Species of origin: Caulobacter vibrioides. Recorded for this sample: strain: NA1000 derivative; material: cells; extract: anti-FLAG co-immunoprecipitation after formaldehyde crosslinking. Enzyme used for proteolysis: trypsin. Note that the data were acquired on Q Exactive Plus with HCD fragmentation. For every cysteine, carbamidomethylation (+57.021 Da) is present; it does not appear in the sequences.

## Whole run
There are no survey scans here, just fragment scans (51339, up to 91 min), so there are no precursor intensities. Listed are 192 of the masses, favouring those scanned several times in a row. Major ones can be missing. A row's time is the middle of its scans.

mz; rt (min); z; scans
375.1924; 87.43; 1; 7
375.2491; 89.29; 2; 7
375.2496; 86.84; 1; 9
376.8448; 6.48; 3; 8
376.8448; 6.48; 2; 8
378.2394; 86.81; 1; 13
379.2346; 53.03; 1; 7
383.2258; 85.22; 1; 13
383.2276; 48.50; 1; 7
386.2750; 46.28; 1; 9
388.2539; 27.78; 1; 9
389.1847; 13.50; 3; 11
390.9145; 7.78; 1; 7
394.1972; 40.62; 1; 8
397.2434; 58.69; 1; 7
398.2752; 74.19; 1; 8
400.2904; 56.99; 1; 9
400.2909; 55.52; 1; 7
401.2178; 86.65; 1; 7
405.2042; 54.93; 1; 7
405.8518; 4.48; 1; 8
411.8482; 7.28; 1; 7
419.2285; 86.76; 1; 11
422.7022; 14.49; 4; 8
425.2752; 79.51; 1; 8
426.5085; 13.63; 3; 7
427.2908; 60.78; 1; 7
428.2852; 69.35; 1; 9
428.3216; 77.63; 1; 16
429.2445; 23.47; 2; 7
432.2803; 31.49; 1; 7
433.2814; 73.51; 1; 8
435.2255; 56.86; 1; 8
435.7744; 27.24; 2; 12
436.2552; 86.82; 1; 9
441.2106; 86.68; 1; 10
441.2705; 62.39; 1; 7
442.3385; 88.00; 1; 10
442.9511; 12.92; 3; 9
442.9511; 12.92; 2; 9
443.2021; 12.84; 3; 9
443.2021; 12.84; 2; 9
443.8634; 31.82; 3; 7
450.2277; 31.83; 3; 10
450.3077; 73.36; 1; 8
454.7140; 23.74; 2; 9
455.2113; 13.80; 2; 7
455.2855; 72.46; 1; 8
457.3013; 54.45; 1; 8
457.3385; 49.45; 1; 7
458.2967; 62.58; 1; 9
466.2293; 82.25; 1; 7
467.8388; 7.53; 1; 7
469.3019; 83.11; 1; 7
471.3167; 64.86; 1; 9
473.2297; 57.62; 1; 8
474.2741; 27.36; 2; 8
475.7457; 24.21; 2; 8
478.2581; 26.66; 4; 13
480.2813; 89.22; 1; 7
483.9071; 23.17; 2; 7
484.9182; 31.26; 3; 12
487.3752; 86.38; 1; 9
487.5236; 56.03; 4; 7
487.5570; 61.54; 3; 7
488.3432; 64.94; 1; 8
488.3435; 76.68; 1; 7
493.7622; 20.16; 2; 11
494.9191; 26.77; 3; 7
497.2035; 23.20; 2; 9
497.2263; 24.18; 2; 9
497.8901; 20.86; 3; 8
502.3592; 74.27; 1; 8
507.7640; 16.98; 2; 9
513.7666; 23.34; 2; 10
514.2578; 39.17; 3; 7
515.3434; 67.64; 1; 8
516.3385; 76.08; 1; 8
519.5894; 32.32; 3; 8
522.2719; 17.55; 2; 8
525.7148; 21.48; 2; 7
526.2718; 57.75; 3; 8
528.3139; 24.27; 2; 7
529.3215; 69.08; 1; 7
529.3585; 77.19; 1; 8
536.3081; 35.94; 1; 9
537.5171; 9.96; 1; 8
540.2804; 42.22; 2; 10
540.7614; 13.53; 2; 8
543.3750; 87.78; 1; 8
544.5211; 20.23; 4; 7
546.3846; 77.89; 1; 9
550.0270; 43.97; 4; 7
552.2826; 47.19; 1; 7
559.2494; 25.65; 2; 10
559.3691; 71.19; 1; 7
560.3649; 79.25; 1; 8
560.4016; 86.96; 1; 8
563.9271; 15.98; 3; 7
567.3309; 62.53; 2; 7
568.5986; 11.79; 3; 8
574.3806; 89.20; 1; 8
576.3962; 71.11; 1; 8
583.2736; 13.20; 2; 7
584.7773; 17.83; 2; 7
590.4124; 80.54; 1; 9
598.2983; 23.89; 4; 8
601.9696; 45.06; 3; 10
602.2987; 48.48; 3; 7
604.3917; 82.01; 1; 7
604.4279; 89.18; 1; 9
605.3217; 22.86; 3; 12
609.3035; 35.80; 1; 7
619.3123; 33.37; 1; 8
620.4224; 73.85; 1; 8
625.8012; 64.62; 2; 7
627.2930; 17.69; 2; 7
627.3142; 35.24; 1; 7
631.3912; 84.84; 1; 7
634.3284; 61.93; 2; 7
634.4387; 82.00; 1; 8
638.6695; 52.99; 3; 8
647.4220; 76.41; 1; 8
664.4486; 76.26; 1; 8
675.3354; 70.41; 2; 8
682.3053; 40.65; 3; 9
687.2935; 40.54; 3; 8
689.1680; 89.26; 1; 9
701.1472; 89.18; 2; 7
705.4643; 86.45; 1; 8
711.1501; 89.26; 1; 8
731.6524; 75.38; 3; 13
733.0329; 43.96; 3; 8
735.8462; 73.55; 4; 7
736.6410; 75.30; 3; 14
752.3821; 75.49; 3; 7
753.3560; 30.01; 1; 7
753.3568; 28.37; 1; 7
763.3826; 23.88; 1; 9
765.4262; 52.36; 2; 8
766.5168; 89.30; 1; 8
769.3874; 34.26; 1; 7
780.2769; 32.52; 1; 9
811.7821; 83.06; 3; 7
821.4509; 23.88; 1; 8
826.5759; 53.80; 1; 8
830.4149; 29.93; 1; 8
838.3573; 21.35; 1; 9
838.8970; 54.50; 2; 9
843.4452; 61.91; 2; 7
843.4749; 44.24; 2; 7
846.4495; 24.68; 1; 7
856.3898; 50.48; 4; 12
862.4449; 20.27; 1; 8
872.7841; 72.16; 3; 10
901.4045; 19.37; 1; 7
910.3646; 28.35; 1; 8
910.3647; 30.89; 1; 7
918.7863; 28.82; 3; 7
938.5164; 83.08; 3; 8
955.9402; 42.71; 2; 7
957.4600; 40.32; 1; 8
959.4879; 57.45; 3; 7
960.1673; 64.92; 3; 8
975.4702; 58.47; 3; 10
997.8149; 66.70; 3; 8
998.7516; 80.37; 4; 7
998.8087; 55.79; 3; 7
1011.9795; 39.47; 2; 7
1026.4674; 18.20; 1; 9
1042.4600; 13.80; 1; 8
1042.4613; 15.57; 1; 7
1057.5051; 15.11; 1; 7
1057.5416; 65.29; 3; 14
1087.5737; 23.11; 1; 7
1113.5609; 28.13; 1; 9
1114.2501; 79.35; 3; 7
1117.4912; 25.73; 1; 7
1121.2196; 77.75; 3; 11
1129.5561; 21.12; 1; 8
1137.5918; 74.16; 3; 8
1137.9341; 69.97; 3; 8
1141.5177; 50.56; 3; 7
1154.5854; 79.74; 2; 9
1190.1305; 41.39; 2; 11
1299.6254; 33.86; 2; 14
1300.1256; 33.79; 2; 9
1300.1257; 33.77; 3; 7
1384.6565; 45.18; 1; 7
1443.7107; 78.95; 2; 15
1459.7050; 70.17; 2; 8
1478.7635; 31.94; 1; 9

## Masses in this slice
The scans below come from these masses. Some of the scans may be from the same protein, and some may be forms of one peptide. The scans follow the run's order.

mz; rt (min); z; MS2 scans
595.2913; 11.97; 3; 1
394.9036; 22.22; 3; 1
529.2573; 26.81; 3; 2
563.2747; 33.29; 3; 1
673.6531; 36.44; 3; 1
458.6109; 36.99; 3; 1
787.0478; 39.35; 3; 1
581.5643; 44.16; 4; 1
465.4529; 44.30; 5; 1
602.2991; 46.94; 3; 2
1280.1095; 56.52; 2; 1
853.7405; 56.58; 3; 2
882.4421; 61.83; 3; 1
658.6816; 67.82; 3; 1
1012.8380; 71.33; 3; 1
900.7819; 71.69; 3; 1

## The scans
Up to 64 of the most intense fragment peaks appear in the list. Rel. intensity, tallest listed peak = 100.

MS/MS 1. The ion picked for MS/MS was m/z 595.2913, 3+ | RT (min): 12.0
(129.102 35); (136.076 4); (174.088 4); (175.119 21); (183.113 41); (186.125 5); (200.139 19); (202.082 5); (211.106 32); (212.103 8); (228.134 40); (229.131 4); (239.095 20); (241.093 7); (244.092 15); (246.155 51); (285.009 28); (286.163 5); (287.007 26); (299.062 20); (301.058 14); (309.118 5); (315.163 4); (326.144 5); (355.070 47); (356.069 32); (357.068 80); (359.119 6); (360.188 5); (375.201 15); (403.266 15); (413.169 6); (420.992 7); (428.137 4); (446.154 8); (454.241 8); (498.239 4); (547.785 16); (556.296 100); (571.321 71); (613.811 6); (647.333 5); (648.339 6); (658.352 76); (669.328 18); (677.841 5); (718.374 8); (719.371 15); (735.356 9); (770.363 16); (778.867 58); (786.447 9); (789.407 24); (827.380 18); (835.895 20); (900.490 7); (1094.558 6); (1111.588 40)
Best candidate: LNSDQDPNNKSPVEAR [confident]
Protein: Glucoamylase (CCNA_02365, A0A0H3C8W2)
Annotation: int(NS-CO) (174.088), y1 (175.119), a2 (200.139), int(NS) (202.082), b2-NH3 (211.106), int(PN) (212.103), b2 (228.134), y2-NH3 (229.131), int(DQ) (244.092), y2 (246.155), y5^2 (286.163), b3 (315.163), int(PNN) (326.144), int(DQD) (359.119), y3 (375.201), b4-NH3 (413.169), int(SDQD) (446.154), int(PNNK) (454.241), y10-NH3^2 (547.785), y10^2 (556.296), y5 (571.321), y11^2 (613.811), y6 (658.352), y12-NH3^2 (669.328), y12^2 (677.841), y13^2 (735.356), y14-NH3^2 (770.363), y14^2 (778.867), y7 (786.447), y15-NH3^2 (827.380), y15^2 (835.895), y8 (900.490), y10-NH3 (1094.558), y10 (1111.588)

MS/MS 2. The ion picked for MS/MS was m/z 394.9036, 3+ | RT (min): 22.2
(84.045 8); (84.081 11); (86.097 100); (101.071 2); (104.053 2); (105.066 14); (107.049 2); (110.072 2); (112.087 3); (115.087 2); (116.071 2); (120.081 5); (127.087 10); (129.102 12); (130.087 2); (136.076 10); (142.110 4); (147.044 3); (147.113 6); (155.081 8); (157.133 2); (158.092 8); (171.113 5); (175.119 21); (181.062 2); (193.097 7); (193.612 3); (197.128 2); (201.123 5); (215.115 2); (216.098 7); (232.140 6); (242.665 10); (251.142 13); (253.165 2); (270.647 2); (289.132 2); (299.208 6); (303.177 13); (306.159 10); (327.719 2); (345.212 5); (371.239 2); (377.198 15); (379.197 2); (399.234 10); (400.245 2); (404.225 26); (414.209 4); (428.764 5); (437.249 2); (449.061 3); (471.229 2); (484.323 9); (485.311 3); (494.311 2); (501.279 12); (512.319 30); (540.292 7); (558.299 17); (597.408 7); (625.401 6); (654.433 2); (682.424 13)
Best candidate: LRELIGPTAGR [confident]
Protein: Argininosuccinate lyase (argH, Q9A683)
Annotation: imm(E-H2O) (84.045), imm(L/I) (86.097), imm(R-NH3) (112.087), b2-NH3^2 (127.087), int(GP) (155.081), y1-NH3 (158.092), int(IG) (171.113), y1 (175.119), y4-H2O^2 (193.612), y2-NH3 (215.115), y2 (232.140), y5^2 (251.142), b2-NH3 (253.165), y6-H2O^2 (270.647), y3 (303.177), a3 (371.239), b3 (399.234), y4 (404.225), a4 (484.323), b4-H2O (494.311), y5 (501.279), b4 (512.319), y6-H2O (540.292), y6 (558.299), a5 (597.408), b5 (625.401), a6 (654.433), b6 (682.424)

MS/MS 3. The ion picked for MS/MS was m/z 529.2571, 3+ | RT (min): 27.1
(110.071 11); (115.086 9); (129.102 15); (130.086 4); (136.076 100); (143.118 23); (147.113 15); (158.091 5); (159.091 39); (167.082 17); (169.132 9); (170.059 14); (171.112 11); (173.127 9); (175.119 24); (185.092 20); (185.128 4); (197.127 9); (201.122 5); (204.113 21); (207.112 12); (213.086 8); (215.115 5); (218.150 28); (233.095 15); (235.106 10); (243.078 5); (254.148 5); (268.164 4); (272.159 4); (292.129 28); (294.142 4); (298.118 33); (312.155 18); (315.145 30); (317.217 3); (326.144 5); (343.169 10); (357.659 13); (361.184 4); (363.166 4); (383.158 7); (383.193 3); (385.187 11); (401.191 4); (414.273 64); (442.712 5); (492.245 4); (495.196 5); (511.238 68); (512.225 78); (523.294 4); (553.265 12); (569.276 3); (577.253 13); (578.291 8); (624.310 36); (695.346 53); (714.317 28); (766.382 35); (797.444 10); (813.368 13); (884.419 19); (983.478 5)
Best candidate: EMGIATVAVHSEADR [confident]
Protein: Biotin carboxylase (CCNA_01961, A0A0H3CAS3)
Annotation: imm(H) (110.071), y1-NH3 (158.091), y1 (175.119), a2 (233.095), b2-H2O (243.078), y3-H2O (343.169), y6^2 (357.659), y3 (361.184), y8^2 (442.712), y9^2 (492.245), y11-H2O^2 (569.276), y5 (577.253), y11^2 (578.291), y6 (714.317), y7 (813.368), y8 (884.419), y9 (983.478)

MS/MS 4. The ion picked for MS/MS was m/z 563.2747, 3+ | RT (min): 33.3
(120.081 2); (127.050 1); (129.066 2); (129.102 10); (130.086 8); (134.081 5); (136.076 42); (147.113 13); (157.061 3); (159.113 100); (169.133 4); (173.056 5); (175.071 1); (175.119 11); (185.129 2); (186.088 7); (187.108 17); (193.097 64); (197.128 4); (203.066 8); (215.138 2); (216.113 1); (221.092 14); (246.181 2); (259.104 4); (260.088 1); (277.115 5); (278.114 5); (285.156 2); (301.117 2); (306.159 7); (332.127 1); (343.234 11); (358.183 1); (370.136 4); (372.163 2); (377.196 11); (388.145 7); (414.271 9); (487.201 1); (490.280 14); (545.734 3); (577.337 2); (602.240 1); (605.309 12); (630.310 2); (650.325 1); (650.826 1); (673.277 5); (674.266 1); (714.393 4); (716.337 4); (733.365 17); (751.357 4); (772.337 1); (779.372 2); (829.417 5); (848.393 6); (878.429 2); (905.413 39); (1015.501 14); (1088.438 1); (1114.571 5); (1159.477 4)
Best candidate: SVSDGQVWDHYAPVK [confident]
Protein: Glucoamylase (CCNA_02365, A0A0H3C8W2)
Annotation: y1-H2O (129.102), y1-NH3 (130.086), imm(Y) (136.076), y1 (147.113), a2 (159.113), int(PV-CO) (169.133), int(DG) (173.056), int(SD-CO) (175.071), int(GQ) (186.088), b2 (187.108), int(PV) (197.128), int(SD) (203.066), y2 (246.181), int(SDG) (260.088), int(GQV) (285.156), int(DGQ) (301.117), y3 (343.234), int(SDGQ) (388.145), y4 (414.271), y5 (577.337), int(WDHY) (602.240), y11^2 (650.325), y11^2 iso1 (650.826), y6 (714.393), y13^2 (751.357), y7 (829.417), y8 (1015.501), y9 (1114.571)
Probably co-isolated: GYGDQDLAMR, 2+, precursor 563.25. Ions: y1 (175.119), b2 (221.092), b3 (278.114), y2 (306.159), y3 (377.196), y4 (490.280), y5 (605.309), y6 (733.365), y7 (848.393), y8 (905.413)

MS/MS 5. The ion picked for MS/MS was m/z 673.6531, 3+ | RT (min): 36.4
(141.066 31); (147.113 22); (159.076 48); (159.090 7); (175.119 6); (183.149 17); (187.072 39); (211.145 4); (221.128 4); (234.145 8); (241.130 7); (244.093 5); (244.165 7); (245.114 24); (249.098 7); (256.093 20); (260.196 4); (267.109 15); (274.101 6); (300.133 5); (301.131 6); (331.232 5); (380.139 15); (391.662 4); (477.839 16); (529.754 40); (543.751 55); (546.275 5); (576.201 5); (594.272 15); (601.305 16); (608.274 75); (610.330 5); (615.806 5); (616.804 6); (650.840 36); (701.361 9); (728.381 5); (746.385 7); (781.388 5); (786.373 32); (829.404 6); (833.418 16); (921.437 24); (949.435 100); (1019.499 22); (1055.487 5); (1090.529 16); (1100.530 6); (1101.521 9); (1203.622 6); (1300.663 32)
Best candidate: GEGTDSATPLAWSHAEYVK [confident]
Protein: Glucoamylase (CCNA_02365, A0A0H3C8W2)
Annotation: y1 (147.113), a2 (159.076), imm(W) (159.090), b2 (187.072), b3 (244.093), int(GTD-H2O) (256.093), int(GTD) (274.101), y11^2 (650.840), y12^2 (701.361), y6-H2O (728.381), y6 (746.385), y15-NH3^2 (829.404), y7 (833.418), y8 (1019.499), y9 (1090.529), y10 (1203.622), y11 (1300.663)

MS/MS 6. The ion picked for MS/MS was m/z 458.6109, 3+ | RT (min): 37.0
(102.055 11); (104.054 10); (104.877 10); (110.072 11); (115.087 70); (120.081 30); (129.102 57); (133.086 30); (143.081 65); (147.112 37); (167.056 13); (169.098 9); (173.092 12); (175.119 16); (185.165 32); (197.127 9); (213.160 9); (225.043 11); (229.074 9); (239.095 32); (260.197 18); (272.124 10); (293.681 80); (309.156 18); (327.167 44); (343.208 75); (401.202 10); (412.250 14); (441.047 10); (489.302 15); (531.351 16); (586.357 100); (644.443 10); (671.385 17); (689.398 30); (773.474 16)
Best candidate: FKAGALTVPASALK [probable]
Protein: Sulfate/thiosulfate import ATP-binding protein CysA (cysA, Q9A7X1)
Annotation: imm(F) (120.081), y1-H2O (129.102), y1 (147.112), y2 (260.197), y6^2 (293.681), int(PASA) (327.167), y11^3 (343.208), y5 (489.302), y6 (586.357), b7-H2O (671.385), b7 (689.398)

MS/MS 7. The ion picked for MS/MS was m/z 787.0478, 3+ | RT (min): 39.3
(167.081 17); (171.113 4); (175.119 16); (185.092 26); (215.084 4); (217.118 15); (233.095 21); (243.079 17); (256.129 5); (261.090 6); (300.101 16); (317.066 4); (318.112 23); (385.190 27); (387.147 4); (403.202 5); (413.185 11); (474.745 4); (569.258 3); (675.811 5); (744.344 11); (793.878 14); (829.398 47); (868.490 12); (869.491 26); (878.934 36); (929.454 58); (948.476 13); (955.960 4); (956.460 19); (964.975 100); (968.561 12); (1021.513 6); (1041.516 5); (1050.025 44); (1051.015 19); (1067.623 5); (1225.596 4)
Relative to scan 3, the neutral mass is about 773.37 Da heavier. The peaks in common include that scan's y1. Shifted by that mass, divided by the ion's charge: that scan's y6^2 to 744.344 (y12^2 here), y8^2 to 829.398 (y14^2 here), y9^2 to 878.934 (y15^2 here), y11^2 to 964.975 (y17^2 here).
Best candidate: EMGIATVAVHSEADRNSMWVR [confident]
Protein: Biotin carboxylase (CCNA_01961, A0A0H3CAS3)
Annotation: int(GI) (171.113), y1 (175.119), a2 (233.095), b2-H2O (243.079), b2 (261.090), b3-H2O (300.101), b3 (318.112), b4-H2O (413.185), y7^2 (474.745), y11^2 (675.811), y12^2 (744.344), y13^2 (793.878), y14^2 (829.398), y15^2 (878.934), y16^2 (929.454), y7 (948.476), y17-H2O^2 (955.960), y17-NH3^2 (956.460), y17^2 (964.975), y18^2 (1021.513), y19-NH3^2 (1041.516), y19^2 (1050.025), b12 (1225.596)

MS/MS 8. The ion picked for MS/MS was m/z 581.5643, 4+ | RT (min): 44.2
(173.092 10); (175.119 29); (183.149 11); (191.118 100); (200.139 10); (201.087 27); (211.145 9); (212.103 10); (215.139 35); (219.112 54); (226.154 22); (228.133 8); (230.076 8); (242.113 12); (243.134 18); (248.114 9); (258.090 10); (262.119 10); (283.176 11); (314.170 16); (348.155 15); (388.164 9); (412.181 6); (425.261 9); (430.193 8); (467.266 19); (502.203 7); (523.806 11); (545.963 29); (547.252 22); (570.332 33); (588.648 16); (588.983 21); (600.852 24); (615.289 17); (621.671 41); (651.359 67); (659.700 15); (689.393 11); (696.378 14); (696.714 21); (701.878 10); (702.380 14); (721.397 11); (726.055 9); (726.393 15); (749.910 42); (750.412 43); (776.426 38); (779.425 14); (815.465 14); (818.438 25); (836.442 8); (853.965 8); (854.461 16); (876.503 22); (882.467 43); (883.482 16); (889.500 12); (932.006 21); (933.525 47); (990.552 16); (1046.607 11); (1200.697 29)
Best candidate: FAEIVGAHGFTFIGPKPEHIR [confident]
Protein: Biotin carboxylase (CCNA_01961, A0A0H3CAS3)
Annotation: int(AE-CO) (173.092), y1 (175.119), a2 (191.118), int(AE) (201.087), int(EI-CO) (215.139), b2 (219.112), int(PK) (226.154), int(VGA) (228.133), int(EI) (243.134), int(GPK) (283.176), int(AEI) (314.170), b3 (348.155), y3 (425.261), y8^2 (467.266), y9^2 (523.806), y14^3 (545.963), y16^3 (588.648), y16^3 iso1 (588.983), y17^3 (621.671), y5 (651.359), y19^3 (702.380), y12^2 (721.397), y20^3 (726.055), y20^3 iso1 (726.393), y13^2 (749.910), y13^2 iso1 (750.412), y14^2 (818.438), y15^2 (853.965), y15^2 iso1 (854.461), y7 (876.503), y16^2 (882.467), y17^2 (932.006), y8 (933.525), y9 (1046.607)

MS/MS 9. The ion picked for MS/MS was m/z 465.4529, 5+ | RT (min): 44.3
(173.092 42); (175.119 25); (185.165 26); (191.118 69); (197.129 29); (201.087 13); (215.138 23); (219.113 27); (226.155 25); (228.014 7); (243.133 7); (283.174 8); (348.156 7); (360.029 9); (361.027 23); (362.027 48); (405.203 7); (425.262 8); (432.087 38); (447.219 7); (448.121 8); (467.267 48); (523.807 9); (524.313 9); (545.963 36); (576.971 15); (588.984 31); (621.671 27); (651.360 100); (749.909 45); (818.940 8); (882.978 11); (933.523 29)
The same neutral mass as scan 8, at another charge and at about the same time. Recurring here: that scan's y3, y5, y8, y8^2, y9^2, y13^2, y14^3 and y17^3.
Best candidate: FAEIVGAHGFTFIGPKPEHIR [confident]
Protein: Biotin carboxylase (CCNA_01961, A0A0H3CAS3)
Annotation: int(AE-CO) (173.092), y1 (175.119), a2 (191.118), int(AE) (201.087), int(EI-CO) (215.138), b2 (219.113), int(PK) (226.155), int(EI) (243.133), int(GPK) (283.174), b3 (348.156), y3 (425.262), y8^2 (467.267), y9^2 (523.807), y9^2 iso1 (524.313), y14^3 (545.963), y17^3 (621.671), y5 (651.360), y13^2 (749.909), y8 (933.523)

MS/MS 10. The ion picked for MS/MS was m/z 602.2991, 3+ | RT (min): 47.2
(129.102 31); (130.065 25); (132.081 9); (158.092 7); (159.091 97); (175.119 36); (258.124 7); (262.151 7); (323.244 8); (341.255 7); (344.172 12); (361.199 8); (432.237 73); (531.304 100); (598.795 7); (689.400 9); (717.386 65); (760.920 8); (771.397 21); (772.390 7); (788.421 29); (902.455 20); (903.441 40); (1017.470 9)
Best candidate: not identified
Some peaks fit a peptide that may have been co-isolated: KIVSDGNGMNAWVAWR, 3+, precursor 601.97. Ions: y1 (175.119), b3 (341.255), y2 (361.199), y3 (432.237), y4 (531.304), y5 (717.386), b8 (771.397), y6 (788.421)

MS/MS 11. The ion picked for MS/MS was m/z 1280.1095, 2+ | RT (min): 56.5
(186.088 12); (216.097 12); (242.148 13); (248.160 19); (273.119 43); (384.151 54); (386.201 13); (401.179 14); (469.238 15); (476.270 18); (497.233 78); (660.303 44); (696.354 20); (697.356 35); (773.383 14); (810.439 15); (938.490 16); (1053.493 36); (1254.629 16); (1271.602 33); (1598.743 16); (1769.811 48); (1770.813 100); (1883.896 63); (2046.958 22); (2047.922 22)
Best candidate: QSGQLYLGDNETSIDELGYDITK [probable]
Protein: TonB accessory protein exbD (exbD, A0A0H3C9Q8)
Annotation: int(GQ) (186.088), b2 (216.097), int(QL) (242.148), y2 (248.160), b3 (273.119), b4-NH3 (384.151), int(SGQL) (386.201), b4 (401.179), y4 (476.270), b5-NH3 (497.233), b6-NH3 (660.303), y6 (696.354), b7-NH3 (773.383), y8 (938.490), y9 (1053.493), prec-NH3^2 (1271.602), y16 (1769.811), y16 iso1 (1770.813)

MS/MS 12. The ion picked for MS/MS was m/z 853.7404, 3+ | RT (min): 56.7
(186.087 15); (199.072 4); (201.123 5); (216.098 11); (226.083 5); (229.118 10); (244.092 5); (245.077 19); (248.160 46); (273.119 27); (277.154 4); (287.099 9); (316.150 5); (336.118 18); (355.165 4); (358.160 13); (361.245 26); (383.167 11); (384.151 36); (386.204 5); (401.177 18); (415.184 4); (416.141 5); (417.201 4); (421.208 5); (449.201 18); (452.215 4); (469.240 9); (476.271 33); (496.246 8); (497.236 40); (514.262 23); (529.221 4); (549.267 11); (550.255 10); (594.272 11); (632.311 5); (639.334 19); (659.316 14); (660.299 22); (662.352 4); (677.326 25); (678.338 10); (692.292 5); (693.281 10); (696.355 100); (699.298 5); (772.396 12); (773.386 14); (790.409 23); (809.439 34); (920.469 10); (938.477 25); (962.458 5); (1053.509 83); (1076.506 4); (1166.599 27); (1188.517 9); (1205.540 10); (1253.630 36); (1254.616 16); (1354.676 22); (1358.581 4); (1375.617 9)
Same neutral mass as scan 11, at another charge and at about the same time. The peaks in common include scan 11's b2, b3, b4, y2, y4, y6, y8 and y9.
Best candidate: QSGQLYLGDNETSIDELGYDITK [confident]
Protein: TonB accessory protein exbD (exbD, A0A0H3C9Q8)
Annotation: int(GQ) (186.087), b2-NH3 (199.072), int(SI) (201.123), b2 (216.098), int(NE-H2O) (226.083), int(ID) (229.118), int(NE) (244.092), int(DE) (245.077), y2 (248.160), b3 (273.119), int(LY) (277.154), int(GDN) (287.099), int(SID) (316.150), int(GYD) (336.118), int(IDE) (358.160), y3 (361.245), b4-H2O (383.167), b4-NH3 (384.151), int(SGQL) (386.204), b4 (401.177), int(DELG) (415.184), int(GDNE) (416.141), int(YLGD) (449.201), y4 (476.271), b5-H2O (496.246), b5-NH3 (497.236), b5 (514.262), y5 (639.334), b6-H2O (659.316), b6-NH3 (660.299), b6 (677.326), y6 (696.355), b7-H2O (772.396), b7-NH3 (773.386), b7 (790.409), y7 (809.439), y8-H2O (920.469), y8 (938.477), b9 (962.458), y9 (1053.509), b10 (1076.506), y10 (1166.599), b11-NH3 (1188.517), b11 (1205.540), y11 (1253.630), y12 (1354.676), b13-H2O (1375.617)

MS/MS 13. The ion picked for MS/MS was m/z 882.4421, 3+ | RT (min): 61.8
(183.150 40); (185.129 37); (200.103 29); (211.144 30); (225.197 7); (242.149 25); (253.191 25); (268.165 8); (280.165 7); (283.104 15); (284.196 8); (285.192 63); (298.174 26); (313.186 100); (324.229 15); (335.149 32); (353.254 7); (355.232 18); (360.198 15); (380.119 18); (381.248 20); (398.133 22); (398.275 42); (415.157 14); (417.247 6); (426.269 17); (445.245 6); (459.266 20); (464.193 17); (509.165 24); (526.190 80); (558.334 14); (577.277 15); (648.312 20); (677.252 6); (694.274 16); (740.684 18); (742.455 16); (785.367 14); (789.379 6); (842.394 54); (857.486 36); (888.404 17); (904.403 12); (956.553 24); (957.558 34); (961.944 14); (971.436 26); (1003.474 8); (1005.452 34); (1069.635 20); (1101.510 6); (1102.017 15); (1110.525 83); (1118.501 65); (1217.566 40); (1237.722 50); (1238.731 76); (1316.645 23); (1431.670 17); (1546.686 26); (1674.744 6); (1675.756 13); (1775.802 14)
Best candidate: IAAGLPLSFTQDDVVFEGHAIECR [confident]
Protein: Biotin carboxylase (CCNA_01961, A0A0H3CAS3)
Annotation: int(LP-CO) (183.150), b2 (185.129), int(AAG) (200.103), int(LP) (211.144), int(AGL) (242.149), int(GLP) (268.165), int(PLS-H2O) (280.165), a4 (285.192), int(PLS) (298.174), b4 (313.186), int(LPL) (324.229), y2 (335.149), int(GLPL) (381.248), a5 (398.275), b5 (426.269), int(PLSF) (445.245), y3 (464.193), y4 (577.277), y5 (648.312), y6 (785.367), y7 (842.394), y15^2 (888.404), y16^2 (961.944), y8 (971.436), y17^2 (1005.452), y19-H2O^2 (1101.510), y19-NH3^2 (1102.017), y19^2 (1110.525), y9 (1118.501), y10 (1217.566), y11 (1316.645), y12 (1431.670), y13 (1546.686), y14 (1674.744), y15 (1775.802)

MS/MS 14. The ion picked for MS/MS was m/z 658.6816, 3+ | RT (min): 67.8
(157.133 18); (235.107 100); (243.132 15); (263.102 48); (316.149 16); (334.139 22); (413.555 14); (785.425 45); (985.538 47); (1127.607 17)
Best candidate: DFALEALSAASITATHLSR [probable]
Protein: Argininosuccinate lyase (argH, Q9A683)
Annotation: a2 (235.107), int(LE) (243.132), b2 (263.102), b3 (334.139), y7 (785.425), y9 (985.538), y11 (1127.607)

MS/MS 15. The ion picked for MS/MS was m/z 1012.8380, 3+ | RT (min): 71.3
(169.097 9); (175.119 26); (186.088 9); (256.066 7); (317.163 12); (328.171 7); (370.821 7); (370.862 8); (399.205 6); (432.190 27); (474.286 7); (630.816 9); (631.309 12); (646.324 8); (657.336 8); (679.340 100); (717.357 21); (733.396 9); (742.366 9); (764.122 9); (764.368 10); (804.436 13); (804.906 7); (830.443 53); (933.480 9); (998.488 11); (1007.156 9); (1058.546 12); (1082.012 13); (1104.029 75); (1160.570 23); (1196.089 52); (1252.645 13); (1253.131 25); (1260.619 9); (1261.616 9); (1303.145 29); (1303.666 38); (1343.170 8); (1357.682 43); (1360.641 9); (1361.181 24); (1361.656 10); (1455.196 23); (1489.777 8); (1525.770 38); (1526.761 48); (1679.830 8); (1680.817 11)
Best candidate: no peptide assigned

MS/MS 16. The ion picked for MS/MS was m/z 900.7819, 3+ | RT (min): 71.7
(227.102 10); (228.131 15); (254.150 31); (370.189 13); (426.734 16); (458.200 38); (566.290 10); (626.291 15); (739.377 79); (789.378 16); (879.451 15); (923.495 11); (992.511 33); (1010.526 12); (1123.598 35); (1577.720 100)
Best candidate: RADDPAILASLPEIDDEALEDLYR [probable]
Protein: Glucoamylase (CCNA_02365, A0A0H3C8W2)
Annotation: int(PE) (227.102), b7^2 (370.189), b8^2 (426.734), b4 (458.200), y4 (566.290), b6 (626.291), b7 (739.377), y13^2 (789.378), y7 (879.451), b9 (923.495), b10-H2O (992.511), b10 (1010.526), b11 (1123.598), y13 (1577.720)

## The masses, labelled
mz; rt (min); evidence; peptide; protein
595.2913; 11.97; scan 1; LNSDQDPNNKSPVEAR; Glucoamylase (A0A0H3C8W2)
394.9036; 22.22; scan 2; LRELIGPTAGR; argH
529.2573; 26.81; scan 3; EMGIATVAVHSEADR; Biotin carboxylase (A0A0H3CAS3)
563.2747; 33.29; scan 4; SVSDGQVWDHYAPVK; Glucoamylase (A0A0H3C8W2)
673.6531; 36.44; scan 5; GEGTDSATPLAWSHAEYVK; Glucoamylase (A0A0H3C8W2)
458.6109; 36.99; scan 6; FKAGALTVPASALK; cysA
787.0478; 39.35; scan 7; EMGIATVAVHSEADRNSMWVR; Biotin carboxylase (A0A0H3CAS3)
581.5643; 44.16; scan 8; FAEIVGAHGFTFIGPKPEHIR; Biotin carboxylase (A0A0H3CAS3)
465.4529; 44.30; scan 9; FAEIVGAHGFTFIGPKPEHIR; Biotin carboxylase (A0A0H3CAS3)
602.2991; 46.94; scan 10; not assigned; -
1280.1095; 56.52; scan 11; QSGQLYLGDNETSIDELGYDITK; exbD
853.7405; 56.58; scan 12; QSGQLYLGDNETSIDELGYDITK; exbD
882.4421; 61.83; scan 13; IAAGLPLSFTQDDVVFEGHAIECR; Biotin carboxylase (A0A0H3CAS3)
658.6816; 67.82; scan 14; DFALEALSAASITATHLSR; argH
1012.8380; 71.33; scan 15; not assigned; -
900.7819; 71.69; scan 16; RADDPAILASLPEIDDEALEDLYR; Glucoamylase (A0A0H3C8W2)

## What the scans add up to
- Scans 1, 4, 5 and 16: 4 peptides of Glucoamylase (CCNA_02365, A0A0H3C8W2). These scans cover residues 550-565, 591-614, 730-748 and 752-766 of its 771 residues.
- Scans 2 and 14: 2 peptides of Argininosuccinate lyase (argH, Q9A683). These scans cover residues 89-99 and 230-248 of its 455 residues.
- Scans 3, 7, 8, 9 and 13: 4 peptides of Biotin carboxylase (CCNA_01961, A0A0H3CAS3). These scans cover residues 23-43, 91-111 and 314-337 of its 448 residues.